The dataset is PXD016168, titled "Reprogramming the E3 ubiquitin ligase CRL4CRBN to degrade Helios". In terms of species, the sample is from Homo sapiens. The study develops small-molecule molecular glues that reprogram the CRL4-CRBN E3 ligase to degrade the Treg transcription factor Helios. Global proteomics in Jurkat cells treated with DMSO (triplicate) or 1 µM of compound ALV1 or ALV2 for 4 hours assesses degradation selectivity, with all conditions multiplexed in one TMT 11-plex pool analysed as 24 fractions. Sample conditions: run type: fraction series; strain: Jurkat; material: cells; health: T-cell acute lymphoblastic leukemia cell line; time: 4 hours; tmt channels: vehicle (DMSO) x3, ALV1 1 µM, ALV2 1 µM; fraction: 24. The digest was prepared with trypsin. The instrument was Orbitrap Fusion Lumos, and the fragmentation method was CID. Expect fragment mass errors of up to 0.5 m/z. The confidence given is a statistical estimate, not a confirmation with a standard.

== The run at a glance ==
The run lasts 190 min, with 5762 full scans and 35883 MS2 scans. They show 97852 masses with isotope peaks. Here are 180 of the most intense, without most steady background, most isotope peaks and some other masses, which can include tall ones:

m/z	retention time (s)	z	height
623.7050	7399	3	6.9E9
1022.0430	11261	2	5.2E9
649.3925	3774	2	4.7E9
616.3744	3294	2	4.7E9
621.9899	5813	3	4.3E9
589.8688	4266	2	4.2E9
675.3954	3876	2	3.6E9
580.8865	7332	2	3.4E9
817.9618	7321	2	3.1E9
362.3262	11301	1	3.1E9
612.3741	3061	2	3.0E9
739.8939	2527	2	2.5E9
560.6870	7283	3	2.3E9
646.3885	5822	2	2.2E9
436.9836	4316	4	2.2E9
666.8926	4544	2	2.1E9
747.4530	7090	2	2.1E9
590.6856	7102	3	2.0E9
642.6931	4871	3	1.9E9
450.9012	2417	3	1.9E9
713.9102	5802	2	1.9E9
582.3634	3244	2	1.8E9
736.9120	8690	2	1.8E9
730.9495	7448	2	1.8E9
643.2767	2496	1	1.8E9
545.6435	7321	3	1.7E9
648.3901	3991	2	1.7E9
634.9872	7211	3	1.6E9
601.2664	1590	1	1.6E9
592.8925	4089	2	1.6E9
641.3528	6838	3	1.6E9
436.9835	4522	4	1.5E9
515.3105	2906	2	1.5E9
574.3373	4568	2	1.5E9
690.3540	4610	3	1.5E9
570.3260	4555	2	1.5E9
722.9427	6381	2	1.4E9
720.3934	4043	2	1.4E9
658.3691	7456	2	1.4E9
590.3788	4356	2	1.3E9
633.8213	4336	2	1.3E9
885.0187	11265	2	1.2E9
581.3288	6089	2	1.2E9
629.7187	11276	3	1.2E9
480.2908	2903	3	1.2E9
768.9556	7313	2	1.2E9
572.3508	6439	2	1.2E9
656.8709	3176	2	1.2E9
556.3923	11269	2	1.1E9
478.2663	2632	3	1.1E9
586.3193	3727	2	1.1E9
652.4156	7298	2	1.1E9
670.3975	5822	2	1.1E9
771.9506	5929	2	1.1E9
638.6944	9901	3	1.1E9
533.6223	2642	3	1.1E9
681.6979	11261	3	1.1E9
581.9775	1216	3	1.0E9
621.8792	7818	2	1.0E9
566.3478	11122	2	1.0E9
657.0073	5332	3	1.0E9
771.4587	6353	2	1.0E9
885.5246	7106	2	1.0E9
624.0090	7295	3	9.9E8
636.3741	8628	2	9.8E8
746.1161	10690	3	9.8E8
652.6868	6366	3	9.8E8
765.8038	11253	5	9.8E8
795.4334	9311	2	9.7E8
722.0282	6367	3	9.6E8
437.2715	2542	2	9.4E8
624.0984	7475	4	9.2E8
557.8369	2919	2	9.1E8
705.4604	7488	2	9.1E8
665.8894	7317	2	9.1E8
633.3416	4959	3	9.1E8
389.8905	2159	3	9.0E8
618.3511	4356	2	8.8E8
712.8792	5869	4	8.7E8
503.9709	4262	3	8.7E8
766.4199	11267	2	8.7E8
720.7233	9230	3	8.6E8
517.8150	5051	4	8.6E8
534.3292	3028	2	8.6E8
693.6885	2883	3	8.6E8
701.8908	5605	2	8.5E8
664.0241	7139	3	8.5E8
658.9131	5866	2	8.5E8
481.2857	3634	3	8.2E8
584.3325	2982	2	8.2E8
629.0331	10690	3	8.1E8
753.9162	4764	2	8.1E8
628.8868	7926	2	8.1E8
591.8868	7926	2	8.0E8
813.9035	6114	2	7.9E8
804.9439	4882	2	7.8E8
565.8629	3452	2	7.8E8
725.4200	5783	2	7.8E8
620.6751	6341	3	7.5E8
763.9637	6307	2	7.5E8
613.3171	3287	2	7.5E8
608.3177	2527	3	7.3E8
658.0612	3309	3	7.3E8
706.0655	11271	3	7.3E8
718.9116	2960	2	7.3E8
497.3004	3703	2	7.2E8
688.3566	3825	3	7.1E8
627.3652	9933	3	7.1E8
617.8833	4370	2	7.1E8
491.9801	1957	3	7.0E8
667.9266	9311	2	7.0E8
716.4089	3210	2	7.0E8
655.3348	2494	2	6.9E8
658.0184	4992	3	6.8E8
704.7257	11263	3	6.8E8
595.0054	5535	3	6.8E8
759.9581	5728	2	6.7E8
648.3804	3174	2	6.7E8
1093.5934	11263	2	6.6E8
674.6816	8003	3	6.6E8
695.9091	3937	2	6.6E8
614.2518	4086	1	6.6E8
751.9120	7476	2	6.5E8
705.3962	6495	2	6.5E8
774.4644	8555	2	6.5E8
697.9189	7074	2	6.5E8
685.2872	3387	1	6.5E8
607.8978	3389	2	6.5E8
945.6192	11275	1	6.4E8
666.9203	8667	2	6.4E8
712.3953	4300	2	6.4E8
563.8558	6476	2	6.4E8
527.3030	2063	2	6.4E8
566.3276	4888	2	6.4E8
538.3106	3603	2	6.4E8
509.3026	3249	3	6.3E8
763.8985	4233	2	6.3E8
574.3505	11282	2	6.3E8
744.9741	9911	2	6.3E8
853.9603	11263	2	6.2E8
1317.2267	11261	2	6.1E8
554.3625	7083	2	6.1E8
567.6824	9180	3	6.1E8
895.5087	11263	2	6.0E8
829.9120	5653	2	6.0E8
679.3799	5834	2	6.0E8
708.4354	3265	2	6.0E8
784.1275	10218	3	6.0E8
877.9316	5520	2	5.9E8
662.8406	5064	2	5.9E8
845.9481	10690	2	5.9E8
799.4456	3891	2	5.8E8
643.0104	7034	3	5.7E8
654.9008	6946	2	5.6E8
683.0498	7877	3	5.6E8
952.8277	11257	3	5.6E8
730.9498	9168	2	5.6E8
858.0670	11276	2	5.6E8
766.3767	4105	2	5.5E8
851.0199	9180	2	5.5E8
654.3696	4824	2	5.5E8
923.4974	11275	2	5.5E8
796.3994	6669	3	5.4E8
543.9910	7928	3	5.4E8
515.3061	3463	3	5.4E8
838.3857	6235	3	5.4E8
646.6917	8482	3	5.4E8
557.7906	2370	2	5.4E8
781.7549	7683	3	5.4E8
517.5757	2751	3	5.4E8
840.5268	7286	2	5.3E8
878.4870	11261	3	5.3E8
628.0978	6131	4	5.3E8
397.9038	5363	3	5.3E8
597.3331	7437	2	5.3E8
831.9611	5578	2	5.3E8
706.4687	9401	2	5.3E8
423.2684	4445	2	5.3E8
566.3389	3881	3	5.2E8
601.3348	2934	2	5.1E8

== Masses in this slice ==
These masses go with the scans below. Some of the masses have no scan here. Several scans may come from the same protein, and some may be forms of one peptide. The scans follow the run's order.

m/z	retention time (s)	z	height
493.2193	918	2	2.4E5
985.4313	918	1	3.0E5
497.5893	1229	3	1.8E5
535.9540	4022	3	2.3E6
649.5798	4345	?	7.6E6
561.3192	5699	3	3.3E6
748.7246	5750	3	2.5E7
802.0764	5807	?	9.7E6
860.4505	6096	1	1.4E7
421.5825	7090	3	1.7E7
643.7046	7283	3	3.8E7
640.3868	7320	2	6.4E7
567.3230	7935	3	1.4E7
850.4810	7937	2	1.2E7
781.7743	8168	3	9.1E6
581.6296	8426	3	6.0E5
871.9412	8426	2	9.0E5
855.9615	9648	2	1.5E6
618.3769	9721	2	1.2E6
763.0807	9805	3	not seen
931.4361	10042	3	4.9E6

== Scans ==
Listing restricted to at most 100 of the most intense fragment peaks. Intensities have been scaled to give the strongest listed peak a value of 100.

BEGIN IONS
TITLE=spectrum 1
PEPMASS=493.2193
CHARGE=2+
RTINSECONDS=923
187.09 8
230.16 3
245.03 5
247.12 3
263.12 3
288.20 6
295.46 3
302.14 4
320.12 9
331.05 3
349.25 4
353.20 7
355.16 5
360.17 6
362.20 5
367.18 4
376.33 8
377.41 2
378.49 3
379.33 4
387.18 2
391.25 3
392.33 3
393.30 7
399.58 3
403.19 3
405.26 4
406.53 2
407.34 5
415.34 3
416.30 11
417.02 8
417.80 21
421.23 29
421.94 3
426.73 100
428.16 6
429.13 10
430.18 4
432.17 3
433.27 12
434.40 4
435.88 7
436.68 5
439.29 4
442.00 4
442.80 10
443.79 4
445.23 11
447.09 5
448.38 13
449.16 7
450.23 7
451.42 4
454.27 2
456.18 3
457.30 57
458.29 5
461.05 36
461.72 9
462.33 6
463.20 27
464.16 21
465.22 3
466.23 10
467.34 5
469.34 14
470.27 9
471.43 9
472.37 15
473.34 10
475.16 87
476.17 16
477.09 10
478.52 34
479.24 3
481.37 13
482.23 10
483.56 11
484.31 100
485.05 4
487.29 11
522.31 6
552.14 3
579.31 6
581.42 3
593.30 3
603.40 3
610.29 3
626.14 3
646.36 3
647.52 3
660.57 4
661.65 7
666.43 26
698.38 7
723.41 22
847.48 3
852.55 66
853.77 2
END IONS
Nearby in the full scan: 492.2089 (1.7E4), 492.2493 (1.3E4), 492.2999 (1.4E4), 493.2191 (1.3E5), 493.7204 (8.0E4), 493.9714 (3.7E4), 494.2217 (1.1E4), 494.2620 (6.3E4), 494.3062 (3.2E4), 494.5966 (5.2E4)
Interpreted peaks:
263.12	y2
320.12	y3
393.30	b1
484.31	precursor-H2O^2+
522.31	b2
579.31	b3
593.30	y6
666.43	b4
723.41	b5
852.55	b6
Sequence: [TMT6plex]-YEGSGED - very strong
Protein: Fructose-bisphosphate aldolase C (ALDOC, P09972)

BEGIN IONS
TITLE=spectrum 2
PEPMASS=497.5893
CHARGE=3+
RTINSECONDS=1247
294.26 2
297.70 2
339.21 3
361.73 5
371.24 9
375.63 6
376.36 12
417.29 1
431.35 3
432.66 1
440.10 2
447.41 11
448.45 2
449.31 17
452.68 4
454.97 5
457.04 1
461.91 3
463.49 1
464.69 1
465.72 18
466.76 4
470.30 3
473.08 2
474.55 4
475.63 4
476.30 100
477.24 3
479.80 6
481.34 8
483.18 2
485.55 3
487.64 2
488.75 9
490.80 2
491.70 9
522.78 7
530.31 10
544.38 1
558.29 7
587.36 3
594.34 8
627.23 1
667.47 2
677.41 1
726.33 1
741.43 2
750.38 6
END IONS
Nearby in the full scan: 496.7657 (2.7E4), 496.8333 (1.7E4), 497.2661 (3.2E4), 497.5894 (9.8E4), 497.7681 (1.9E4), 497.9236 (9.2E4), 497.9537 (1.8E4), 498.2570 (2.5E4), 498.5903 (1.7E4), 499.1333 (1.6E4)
Interpreted peaks:
297.70	y3^2+
371.24	y4^2+
376.36	y1
447.41	y2
448.45	y2 isotope
449.31	b5^2+
481.34	y6^2+
491.70	precursor-H2O^3+
522.78	b6^2+
530.31	b2
558.29	b7^2+
587.36	b3
594.34	y3
741.43	y4
750.38	b4
Sequence: [TMT6plex]-YHGYM[Oxidation]M[Oxidation]AK[TMT6plex] - very strong
Protein: Dipeptidyl peptidase 8 (DPP8, Q6V1X1)

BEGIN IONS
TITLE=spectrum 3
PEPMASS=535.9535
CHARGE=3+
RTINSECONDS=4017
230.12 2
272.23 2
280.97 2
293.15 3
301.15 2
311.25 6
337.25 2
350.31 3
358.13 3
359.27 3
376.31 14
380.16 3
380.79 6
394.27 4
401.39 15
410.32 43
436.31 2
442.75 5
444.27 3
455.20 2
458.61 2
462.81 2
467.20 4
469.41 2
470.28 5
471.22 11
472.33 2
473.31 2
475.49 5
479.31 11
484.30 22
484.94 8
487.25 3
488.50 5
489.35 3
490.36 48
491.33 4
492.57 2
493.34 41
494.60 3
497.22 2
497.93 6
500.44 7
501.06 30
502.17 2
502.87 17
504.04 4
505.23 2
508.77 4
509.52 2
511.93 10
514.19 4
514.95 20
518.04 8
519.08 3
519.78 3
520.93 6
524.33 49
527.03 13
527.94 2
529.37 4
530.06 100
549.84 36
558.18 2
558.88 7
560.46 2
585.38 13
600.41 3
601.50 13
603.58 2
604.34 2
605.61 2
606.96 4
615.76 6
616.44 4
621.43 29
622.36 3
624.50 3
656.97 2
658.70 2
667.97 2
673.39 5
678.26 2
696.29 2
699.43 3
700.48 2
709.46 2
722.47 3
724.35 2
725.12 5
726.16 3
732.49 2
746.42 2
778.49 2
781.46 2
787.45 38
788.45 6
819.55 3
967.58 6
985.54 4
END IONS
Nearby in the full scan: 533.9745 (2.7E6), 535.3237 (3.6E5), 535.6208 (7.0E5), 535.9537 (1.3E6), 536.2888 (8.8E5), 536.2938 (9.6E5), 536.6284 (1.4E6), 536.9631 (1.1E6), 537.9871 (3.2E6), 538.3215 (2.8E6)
Interpreted peaks:
376.31	y1
401.39	y5-H2O^2+
410.32	y5^2+
484.30	b6-H2O^2+
487.25	b2
490.36	y2
491.33	y2 isotope
493.34	b6^2+
530.06	precursor-H2O^3+
549.84	b7-H2O^2+
621.43	y3
622.36	y3 isotope
673.39	b3
722.47	y4
787.45	b4
788.45	b4 isotope
819.55	y5
985.54	b6
Sequence: [TMT6plex]-QEWNPTMNK[TMT6plex] - very strong
Protein: Biorientation of chromosomes in cell division protein 1 (BOD1, Q96IK1)

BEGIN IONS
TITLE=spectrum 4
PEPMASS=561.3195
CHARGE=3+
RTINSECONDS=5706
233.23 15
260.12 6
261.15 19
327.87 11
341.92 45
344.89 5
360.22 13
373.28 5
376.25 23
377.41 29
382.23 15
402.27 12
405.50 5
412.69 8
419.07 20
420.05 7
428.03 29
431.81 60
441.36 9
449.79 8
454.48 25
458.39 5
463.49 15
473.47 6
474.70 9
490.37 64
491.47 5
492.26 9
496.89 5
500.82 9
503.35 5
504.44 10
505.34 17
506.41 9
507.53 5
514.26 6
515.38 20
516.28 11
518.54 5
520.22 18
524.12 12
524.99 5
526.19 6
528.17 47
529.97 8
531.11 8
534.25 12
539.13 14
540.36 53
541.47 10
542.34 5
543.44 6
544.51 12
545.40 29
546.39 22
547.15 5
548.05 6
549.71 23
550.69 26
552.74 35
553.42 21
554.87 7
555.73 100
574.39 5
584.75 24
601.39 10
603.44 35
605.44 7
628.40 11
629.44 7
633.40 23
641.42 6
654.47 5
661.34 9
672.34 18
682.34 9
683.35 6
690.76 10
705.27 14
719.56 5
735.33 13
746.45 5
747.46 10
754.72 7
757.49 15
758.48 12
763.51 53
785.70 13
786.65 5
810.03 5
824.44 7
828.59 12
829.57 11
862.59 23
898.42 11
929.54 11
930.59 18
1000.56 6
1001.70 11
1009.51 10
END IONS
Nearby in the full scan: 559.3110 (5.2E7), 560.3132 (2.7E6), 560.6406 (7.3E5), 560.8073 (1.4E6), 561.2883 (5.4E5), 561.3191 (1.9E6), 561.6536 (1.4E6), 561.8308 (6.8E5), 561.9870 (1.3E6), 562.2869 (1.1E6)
Interpreted peaks:
341.92	b4^2+
377.41	b5^2+
402.27	y3
428.03	b6^2+
463.49	b7^2+
500.82	y9^2+
515.38	y4
528.17	b8^2+
545.40	b3
555.73	precursor-H2O^3+
628.40	y5
682.34	b4
735.33	b5-H2O
757.49	y6
828.59	y7
929.54	y8
1000.56	y9
Sequence: [TMT6plex]-DSLHATAELLQVR - very strong
Protein: Coiled-coil alpha-helical rod protein 1 (CCHCR1, Q8TD31)

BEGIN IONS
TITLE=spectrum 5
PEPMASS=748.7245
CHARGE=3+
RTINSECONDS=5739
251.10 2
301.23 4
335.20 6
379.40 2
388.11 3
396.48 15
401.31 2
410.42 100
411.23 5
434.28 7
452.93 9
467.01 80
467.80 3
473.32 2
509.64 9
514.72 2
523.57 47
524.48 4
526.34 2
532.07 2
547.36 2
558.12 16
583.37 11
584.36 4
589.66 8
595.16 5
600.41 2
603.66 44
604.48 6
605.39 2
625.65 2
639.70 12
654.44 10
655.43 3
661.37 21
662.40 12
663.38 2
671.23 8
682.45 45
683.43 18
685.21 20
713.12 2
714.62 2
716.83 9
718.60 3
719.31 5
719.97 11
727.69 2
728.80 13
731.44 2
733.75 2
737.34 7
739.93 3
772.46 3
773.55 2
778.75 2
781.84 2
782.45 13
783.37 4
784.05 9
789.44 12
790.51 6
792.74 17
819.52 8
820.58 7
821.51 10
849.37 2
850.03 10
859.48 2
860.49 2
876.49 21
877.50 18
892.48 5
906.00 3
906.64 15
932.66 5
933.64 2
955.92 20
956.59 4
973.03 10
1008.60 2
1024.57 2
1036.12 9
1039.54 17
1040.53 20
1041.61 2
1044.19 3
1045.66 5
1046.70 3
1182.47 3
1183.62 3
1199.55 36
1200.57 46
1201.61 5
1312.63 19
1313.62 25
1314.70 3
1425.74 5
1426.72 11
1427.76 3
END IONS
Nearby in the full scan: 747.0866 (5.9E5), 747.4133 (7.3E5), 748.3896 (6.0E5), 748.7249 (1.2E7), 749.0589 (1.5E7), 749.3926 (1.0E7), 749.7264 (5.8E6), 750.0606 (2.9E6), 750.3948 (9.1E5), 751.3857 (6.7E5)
Interpreted peaks:
301.23	b1
335.20	y2
410.42	b6^2+
434.28	y3
467.01	b7^2+
523.57	b8^2+
526.34	b3
547.36	y4
583.37	b4
584.36	b4 isotope
600.41	y10^2+
603.66	b9^2+
654.44	a5
661.37	y6
662.40	y6 isotope
682.45	b5
683.43	b5 isotope
685.21	b10^2+
728.80	b11^2+
781.84	y13^2+
789.44	y7
790.51	y7 isotope
792.74	b12^2+
819.52	b6
859.48	y8-NH3
876.49	y8
906.00	b15^2+
932.66	b7
933.64	b7 isotope
955.92	b16^2+
1039.54	y9
1045.66	b8
1046.70	b8 isotope
1199.55	y10
1312.63	y11
1425.74	y12
Sequence: [TMT6plex]-APQGVHLIC[Carbamidomethyl]YSQGGLVC[Carbamidomethyl]R - very strong
Protein: Lysosomal thioesterase PPT2 (PPT2, Q9UMR5)

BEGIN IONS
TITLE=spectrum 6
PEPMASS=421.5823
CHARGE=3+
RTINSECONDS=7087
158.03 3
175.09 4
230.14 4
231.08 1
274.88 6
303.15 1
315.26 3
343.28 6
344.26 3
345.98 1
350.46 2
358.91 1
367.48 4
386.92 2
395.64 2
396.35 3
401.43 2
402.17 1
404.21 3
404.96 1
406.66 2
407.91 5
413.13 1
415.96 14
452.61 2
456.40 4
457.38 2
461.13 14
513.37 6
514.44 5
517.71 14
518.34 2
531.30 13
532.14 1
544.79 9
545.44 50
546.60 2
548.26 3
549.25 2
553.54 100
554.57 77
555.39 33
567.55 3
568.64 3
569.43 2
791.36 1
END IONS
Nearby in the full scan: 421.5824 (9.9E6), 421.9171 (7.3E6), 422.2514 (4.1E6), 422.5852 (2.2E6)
Interpreted peaks:
158.03	y1-NH3
175.09	y1
544.79	b8^2+
Sequence: [TMT6plex]-EGLEFAVIR - strong
Protein: Pseudouridylate synthase 1 homolog (PUS1, Q9Y606)

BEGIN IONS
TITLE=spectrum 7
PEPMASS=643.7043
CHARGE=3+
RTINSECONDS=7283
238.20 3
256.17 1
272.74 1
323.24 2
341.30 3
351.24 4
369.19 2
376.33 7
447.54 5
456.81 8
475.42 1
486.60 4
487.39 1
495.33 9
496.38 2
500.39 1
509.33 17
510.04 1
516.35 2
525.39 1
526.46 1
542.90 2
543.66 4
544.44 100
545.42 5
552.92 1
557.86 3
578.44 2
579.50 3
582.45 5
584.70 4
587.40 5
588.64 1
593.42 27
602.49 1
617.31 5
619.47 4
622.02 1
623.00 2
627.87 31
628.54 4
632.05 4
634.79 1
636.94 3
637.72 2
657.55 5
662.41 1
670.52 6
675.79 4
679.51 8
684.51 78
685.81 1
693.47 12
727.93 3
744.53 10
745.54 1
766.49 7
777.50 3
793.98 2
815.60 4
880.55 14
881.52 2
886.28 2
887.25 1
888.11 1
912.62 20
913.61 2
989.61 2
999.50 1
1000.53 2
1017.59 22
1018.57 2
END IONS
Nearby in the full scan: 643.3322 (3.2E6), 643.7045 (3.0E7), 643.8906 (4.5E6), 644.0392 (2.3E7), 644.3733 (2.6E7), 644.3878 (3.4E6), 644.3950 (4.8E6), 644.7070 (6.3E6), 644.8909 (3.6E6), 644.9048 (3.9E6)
Interpreted peaks:
376.33	y1
456.81	y7^2+
509.33	b6^2+
544.44	y3
545.42	y3 isotope
557.86	b7^2+
582.45	y9^2+
593.42	b8^2+
619.47	b3-H2O
627.87	b9-H2O^2+
636.94	b9^2+
657.55	y4
684.51	b10-H2O^2+
693.47	b10^2+
744.53	y5
745.54	y5 isotope
766.49	b4
777.50	b12^2+
815.60	y6
880.55	b5
881.52	b5 isotope
912.62	y7
913.61	y7 isotope
1000.53	b6-NH3
1017.59	b6
1018.57	b6 isotope
Sequence: [TMT6plex]-LFFENHPASIPAK[TMT6plex] - very strong
Protein: Pleckstrin homology domain-containing family G member 2 (PLEKHG2, Q9H7P9)

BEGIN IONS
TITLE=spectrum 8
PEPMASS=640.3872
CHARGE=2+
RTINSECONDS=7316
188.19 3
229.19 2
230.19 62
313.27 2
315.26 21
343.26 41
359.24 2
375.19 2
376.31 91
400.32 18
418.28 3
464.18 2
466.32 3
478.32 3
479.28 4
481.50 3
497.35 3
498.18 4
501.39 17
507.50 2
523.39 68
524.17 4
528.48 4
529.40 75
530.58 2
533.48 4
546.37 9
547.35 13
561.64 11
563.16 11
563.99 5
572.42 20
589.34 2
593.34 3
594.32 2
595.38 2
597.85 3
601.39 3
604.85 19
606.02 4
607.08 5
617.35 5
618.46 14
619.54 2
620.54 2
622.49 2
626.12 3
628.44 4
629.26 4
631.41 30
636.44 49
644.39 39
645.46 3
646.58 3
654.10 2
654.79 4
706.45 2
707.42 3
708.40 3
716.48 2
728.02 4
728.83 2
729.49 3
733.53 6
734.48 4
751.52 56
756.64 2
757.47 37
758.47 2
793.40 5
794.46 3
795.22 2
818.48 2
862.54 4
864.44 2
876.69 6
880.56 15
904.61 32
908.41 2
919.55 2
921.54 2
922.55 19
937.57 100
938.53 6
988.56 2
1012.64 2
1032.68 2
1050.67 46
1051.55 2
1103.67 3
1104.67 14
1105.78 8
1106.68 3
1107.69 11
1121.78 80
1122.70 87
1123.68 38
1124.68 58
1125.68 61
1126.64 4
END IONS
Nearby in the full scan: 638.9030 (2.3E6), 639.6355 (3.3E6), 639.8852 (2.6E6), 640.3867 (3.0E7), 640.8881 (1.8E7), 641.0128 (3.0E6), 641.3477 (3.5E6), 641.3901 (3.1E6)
Interpreted peaks:
315.26	a1
343.26	b1
359.24	y1-NH3
376.31	y1
400.32	b2
501.39	a3
523.39	y2
529.40	b3
530.58	b3 isotope
618.46	y3-H2O
631.41	precursor-H2O^2+
636.44	y3
644.39	b4
645.46	b4 isotope
729.49	a5
733.53	y4-H2O
751.52	y4
757.47	b5
758.47	b5 isotope
862.54	y5-H2O
880.56	y5
904.61	b6
919.55	y6-H2O
937.57	y6
938.53	y6 isotope
Sequence: [TMT6plex]-LGEDIFK[TMT6plex] - very strong
Protein: Coiled-coil domain-containing protein 138 (CCDC138, Q96M89)

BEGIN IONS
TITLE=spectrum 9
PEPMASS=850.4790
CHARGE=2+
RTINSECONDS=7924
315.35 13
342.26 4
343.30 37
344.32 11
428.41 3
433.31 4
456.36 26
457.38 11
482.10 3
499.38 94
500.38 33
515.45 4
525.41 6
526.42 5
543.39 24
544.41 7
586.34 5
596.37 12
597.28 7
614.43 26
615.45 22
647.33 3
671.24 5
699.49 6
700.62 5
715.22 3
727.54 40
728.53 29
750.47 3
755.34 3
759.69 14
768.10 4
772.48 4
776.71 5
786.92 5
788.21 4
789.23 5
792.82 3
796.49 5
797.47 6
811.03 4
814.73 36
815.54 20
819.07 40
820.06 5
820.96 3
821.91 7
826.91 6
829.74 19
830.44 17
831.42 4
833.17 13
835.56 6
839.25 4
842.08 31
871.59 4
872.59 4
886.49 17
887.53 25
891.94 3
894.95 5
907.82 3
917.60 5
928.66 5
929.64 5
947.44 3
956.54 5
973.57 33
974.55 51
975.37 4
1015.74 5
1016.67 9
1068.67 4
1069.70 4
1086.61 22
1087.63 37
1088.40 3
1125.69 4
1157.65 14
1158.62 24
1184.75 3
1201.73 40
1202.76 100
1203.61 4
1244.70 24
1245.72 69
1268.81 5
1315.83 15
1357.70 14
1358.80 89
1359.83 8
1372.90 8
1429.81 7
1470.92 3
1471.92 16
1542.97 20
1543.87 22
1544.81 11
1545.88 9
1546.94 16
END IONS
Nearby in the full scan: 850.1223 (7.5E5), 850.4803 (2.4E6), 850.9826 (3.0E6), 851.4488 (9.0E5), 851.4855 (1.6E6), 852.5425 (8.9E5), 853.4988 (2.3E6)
Interpreted peaks:
315.35	a1
343.30	b1
428.41	a2
456.36	b2
499.38	y5
500.38	y5 isotope
515.45	a3
525.41	b3-H2O
543.39	b3
544.41	b3 isotope
596.37	y6-H2O or b4-H2O
614.43	b4 or y6
699.49	a5
727.54	b5
755.34	y8-NH3
772.48	y8
796.49	b6-H2O
814.73	b6
815.54	b6 isotope
871.59	b7
886.49	y10
928.66	b8
956.54	y11-NH3
973.57	y11
1015.74	b9
1086.61	y12
1157.65	y13
1201.73	b11
1244.70	y14
1357.70	y15
Sequence: [TMT6plex]-IISALSGGSADLGGPR - very strong
Protein: NBAS subunit of NRZ tethering complex (NBAS, A2RRP1)

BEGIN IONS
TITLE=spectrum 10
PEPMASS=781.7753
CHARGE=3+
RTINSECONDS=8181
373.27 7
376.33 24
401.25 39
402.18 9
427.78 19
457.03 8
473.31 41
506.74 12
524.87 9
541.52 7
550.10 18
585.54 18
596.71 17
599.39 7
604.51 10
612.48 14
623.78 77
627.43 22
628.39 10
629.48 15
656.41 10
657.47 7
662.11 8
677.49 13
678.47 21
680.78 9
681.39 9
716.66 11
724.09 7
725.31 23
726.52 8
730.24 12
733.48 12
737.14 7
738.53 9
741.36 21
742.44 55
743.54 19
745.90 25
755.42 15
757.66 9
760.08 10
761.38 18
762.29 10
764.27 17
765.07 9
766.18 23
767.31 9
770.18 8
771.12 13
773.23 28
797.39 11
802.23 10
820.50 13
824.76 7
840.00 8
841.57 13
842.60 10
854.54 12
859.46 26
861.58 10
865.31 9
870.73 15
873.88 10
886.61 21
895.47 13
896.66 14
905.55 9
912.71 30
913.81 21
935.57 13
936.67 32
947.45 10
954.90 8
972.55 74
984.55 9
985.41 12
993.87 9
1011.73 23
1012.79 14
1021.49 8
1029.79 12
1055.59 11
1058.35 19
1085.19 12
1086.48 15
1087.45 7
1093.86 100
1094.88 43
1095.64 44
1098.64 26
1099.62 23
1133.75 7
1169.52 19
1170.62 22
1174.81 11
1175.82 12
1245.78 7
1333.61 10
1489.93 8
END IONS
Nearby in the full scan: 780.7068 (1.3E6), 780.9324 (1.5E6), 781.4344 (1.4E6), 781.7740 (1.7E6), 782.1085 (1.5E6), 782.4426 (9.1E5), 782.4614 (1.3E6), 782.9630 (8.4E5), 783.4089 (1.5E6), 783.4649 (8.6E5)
Interpreted peaks:
373.27	a2
376.33	y1
401.25	b2
402.18	b2 isotope
457.03	y6^2+
473.31	y2
550.10	b8^2+
585.54	b9^2+
599.39	a4
612.48	y3-NH3
623.78	y9^2+
627.43	b4
628.39	b4 isotope
629.48	y3
716.66	b11^2+
741.36	b5
742.44	y4
743.54	y4 isotope
802.23	y12^2+
824.76	y5-NH3
841.57	y5
854.54	b6
912.71	y6
913.81	y6 isotope
984.55	b16^2+
1011.73	y7
1012.79	y7 isotope
1098.64	b8
1099.62	b8 isotope
1169.52	b9
1174.81	y8
1245.78	y9
1489.93	y11
Sequence: [TMT6plex]-GNPENIEDAYVAVIRPK[TMT6plex] - very strong
Protein: Krev interaction trapped protein 1 (KRIT1, O00522)

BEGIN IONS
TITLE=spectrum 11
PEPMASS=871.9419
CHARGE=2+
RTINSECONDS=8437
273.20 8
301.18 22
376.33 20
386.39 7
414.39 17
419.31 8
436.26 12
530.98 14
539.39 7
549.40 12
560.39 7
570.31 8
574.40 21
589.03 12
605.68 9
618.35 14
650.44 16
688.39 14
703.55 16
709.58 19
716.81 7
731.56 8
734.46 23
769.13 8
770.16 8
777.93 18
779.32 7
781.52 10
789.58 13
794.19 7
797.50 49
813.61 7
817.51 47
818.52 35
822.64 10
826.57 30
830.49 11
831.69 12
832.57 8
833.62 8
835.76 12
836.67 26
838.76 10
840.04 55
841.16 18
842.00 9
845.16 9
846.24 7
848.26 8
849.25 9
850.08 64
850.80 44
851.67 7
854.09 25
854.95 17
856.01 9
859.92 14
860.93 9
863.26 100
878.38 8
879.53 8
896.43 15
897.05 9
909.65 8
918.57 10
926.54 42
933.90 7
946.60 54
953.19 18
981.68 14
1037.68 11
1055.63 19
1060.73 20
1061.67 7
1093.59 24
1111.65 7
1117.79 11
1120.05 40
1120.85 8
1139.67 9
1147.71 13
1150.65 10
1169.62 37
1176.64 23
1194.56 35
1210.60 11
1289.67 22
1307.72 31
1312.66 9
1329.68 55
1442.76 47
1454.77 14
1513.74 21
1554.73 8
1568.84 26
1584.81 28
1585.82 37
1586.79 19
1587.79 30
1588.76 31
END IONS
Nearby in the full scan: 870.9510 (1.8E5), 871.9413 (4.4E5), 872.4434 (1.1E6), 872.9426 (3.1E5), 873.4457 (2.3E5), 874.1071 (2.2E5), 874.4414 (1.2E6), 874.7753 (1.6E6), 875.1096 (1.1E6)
Interpreted peaks:
273.20	a1
301.18	b1
386.39	a2
414.39	b2
419.31	y3-NH3
436.26	y3
549.40	y4
574.40	b3
650.44	y5
688.39	b4
797.50	y6
817.51	b5
863.26	precursor-H2O^2+
918.57	a6
926.54	y7
946.60	b6
1055.63	y8
1093.59	b7
1169.62	y9
1176.64	b8-H2O
1194.56	b8
1289.67	b9-H2O
1307.72	b9
1312.66	y10-NH3
1329.68	y10
1442.76	y11
1454.77	b10
1568.84	b11
Sequence: [TMT6plex]-ALC[Carbamidomethyl]NEEFTIFNR - very strong
Protein: Cohesin subunit SA-2 (STAG2, Q8N3U4)

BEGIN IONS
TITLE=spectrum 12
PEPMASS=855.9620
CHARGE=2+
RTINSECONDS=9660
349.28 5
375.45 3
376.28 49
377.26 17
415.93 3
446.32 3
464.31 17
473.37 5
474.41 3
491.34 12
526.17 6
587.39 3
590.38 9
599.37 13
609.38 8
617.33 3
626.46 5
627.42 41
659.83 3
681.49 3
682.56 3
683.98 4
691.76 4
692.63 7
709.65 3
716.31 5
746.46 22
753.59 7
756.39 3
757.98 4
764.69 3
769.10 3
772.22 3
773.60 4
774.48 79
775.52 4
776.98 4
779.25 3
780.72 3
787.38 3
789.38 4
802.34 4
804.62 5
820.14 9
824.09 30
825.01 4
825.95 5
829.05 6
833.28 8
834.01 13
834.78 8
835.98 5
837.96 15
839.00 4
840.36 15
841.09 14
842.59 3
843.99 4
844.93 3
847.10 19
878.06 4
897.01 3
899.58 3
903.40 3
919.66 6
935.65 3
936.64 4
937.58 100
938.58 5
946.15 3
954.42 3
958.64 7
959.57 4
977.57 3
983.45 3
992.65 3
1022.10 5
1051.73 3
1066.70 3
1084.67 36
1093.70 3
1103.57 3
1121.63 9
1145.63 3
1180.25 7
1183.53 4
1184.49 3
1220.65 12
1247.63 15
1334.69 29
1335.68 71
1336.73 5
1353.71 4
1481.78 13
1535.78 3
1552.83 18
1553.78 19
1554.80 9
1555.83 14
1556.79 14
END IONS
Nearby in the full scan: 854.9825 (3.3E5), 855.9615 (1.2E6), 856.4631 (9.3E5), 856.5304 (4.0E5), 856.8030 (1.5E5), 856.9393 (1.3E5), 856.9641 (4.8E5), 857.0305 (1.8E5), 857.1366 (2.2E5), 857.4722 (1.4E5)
Interpreted peaks:
349.28	a1
376.28	y1
377.26	b1
446.32	b2-H2O
464.31	b2
473.37	y2-H2O
491.34	y2
590.38	y3
599.37	a3
609.38	b3-H2O
627.42	b3
746.46	a4
753.59	y4
756.39	b4-H2O
774.48	b4
775.52	b4 isotope
840.36	y5
847.10	precursor-H2O^2+
937.58	y6
938.58	y6 isotope
958.64	b6
959.57	b6 isotope
1066.70	y7-H2O
1084.67	y7
1103.57	b7-H2O
1121.63	b7
1220.65	b8
1247.63	y8
1334.69	y9
1335.68	b9
1336.73	b9 isotope
Sequence: [TMT6plex]-FSYFPSYVDK[TMT6plex] - very strong
Protein: Thiosulfate sulfurtransferase/rhodanese-like domain-containing protein 2 (TSTD2, Q5T7W7)

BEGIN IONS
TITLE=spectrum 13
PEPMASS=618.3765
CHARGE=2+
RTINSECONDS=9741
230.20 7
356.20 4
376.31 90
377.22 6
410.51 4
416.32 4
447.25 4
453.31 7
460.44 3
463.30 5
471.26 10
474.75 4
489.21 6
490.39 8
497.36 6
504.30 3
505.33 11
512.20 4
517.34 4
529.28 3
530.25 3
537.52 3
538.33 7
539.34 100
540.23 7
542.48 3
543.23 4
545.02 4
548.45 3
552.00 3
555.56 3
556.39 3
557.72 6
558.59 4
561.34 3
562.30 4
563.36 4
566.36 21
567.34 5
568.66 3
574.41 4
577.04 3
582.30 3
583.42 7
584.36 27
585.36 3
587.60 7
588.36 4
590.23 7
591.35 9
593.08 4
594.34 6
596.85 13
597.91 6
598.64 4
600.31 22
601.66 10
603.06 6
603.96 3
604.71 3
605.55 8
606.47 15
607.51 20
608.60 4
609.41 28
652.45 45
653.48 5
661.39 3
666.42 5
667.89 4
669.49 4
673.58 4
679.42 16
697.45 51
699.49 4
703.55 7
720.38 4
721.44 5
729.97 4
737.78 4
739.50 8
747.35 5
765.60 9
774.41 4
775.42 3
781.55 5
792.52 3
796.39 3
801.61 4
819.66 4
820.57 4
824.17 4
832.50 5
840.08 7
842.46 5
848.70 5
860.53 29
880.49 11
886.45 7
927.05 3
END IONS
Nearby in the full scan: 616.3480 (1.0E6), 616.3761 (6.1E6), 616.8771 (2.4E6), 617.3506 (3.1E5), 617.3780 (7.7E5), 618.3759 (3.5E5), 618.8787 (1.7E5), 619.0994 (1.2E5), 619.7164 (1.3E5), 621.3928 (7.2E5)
Interpreted peaks:
356.20	b3
376.31	y1
377.22	y1 isotope
453.31	b4-H2O
471.26	b4
539.34	y2
540.23	y2 isotope
566.36	b5-H2O
567.34	b5-H2O isotope
584.36	b5
585.36	b5 isotope
609.41	precursor-H2O^2+
652.45	y3
653.48	y3 isotope
679.42	b6-H2O
697.45	b6
765.60	y4
842.46	b7-H2O
860.53	b7
880.49	y5
Sequence: ELLDLLYK[TMT6plex] - very strong
Protein: Adenosine deaminase (ADA, P00813)

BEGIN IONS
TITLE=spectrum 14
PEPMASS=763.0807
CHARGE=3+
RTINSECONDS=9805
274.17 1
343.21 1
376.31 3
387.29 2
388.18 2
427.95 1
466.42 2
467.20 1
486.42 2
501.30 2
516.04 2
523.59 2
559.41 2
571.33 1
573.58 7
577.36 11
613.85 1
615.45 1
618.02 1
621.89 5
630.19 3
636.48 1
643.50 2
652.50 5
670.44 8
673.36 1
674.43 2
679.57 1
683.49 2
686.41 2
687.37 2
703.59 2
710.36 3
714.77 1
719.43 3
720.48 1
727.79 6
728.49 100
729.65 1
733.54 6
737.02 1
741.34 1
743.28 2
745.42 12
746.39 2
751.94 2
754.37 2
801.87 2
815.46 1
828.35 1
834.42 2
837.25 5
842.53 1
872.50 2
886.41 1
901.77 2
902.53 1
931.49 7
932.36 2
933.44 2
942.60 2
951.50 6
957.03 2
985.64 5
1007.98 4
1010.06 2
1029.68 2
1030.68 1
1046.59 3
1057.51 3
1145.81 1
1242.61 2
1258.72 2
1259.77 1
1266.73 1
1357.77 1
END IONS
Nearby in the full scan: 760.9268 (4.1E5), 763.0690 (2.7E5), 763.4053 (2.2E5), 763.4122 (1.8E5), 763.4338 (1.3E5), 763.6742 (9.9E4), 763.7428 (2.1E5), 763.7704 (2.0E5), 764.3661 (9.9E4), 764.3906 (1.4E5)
Interpreted peaks:
486.42	y4
573.58	b9^2+
686.41	y6
728.49	b12-H2O^2+
743.28	y14^2+
837.25	b14^2+
901.77	b15^2+
1046.59	a8
Sequence: [TMT6plex]-SWGLEGSQALSQQAEVIVR - strong
Protein: Coiled-coil alpha-helical rod protein 1 (CCHCR1, Q8TD31)

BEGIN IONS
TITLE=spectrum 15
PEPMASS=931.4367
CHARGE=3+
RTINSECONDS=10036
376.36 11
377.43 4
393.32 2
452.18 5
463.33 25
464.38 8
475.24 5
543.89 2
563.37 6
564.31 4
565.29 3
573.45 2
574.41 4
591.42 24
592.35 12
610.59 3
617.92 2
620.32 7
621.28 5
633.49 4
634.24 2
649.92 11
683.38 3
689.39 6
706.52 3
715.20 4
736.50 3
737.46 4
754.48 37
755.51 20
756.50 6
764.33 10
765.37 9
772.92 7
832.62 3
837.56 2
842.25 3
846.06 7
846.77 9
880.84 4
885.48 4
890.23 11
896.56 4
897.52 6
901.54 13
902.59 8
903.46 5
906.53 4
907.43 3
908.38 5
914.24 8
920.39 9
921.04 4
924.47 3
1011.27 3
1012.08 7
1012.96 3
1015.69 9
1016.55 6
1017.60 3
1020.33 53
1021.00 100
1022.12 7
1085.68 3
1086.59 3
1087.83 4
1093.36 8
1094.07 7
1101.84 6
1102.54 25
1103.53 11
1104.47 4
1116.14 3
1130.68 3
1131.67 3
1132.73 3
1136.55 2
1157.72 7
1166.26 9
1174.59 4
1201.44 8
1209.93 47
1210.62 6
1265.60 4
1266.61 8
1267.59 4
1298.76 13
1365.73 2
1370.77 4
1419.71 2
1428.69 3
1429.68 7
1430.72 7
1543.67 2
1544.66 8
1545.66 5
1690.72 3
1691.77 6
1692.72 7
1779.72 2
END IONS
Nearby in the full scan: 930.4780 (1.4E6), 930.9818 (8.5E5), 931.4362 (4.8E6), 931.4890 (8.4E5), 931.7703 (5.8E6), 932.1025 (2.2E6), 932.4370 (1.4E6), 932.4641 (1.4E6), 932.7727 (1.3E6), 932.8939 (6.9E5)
Interpreted peaks:
376.36	y1
393.32	b1
463.33	y2
464.38	y2 isotope
563.37	b3
573.45	y3-H2O
574.41	y3-NH3
591.42	y3
592.35	y3 isotope
620.32	b4
737.46	y4-NH3
754.48	y4
755.51	y4 isotope
764.33	y10^2+ or b6
901.54	y5
902.59	y5 isotope
906.53	b7-H2O
907.43	b7-H2O isotope
924.47	b7
1015.69	y6
1016.55	y6 isotope
1020.33	b16^2+
1102.54	y7
1103.53	y7 isotope
1136.55	b9
1265.60	b10
1428.69	b11
1543.67	b12
1690.72	b13
Sequence: [TMT6plex]-YGLGGSC[Carbamidomethyl]PDEYDFSNFYQSK[TMT6plex] - very strong
Protein: Coiled-coil domain-containing protein 138 (CCDC138, Q96M89)

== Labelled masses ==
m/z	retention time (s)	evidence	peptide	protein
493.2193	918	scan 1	[TMT6plex]-YEGSGED	ALDOC
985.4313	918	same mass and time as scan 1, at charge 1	[TMT6plex]-YEGSGED	ALDOC
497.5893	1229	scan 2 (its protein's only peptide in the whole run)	[TMT6plex]-YHGYM[Oxidation]M[Oxidation]AK[TMT6plex]	DPP8 (rests on one peptide)
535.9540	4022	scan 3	[TMT6plex]-QEWNPTMNK[TMT6plex]	BOD1
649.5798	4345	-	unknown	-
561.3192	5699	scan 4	[TMT6plex]-DSLHATAELLQVR	CCHCR1
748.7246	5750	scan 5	[TMT6plex]-APQGVHLIC[Carbamidomethyl]YSQGGLVC[Carbamidomethyl]R	PPT2
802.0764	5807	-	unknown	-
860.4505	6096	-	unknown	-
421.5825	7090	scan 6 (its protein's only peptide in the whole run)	[TMT6plex]-EGLEFAVIR	PUS1 (rests on one peptide)
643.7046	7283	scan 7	[TMT6plex]-LFFENHPASIPAK[TMT6plex]	PLEKHG2
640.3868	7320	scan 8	[TMT6plex]-LGEDIFK[TMT6plex]	CCDC138
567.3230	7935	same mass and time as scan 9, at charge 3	[TMT6plex]-IISALSGGSADLGGPR	NBAS
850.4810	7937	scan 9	[TMT6plex]-IISALSGGSADLGGPR	NBAS
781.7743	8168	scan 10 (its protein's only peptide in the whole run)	[TMT6plex]-GNPENIEDAYVAVIRPK[TMT6plex]	KRIT1 (rests on one peptide)
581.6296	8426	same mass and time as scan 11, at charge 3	[TMT6plex]-ALC[Carbamidomethyl]NEEFTIFNR	STAG2
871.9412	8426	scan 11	[TMT6plex]-ALC[Carbamidomethyl]NEEFTIFNR	STAG2
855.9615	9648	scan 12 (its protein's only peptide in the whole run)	[TMT6plex]-FSYFPSYVDK[TMT6plex]	TSTD2 (rests on one peptide)
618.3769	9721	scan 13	ELLDLLYK[TMT6plex]	ADA
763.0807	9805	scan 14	[TMT6plex]-SWGLEGSQALSQQAEVIVR	CCHCR1
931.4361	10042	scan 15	[TMT6plex]-YGLGGSC[Carbamidomethyl]PDEYDFSNFYQSK[TMT6plex]	CCDC138

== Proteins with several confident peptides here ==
- Scans 4 and 14: 2 peptides of Coiled-coil alpha-helical rod protein 1 (CCHCR1, Q8TD31). These scans cover residues 78-96 and 285-297 of its 782 residues.
- Scans 8 and 15: 2 peptides of Coiled-coil domain-containing protein 138 (CCDC138, Q96M89). These scans cover residues 22-41 and 452-458 of its 665 residues.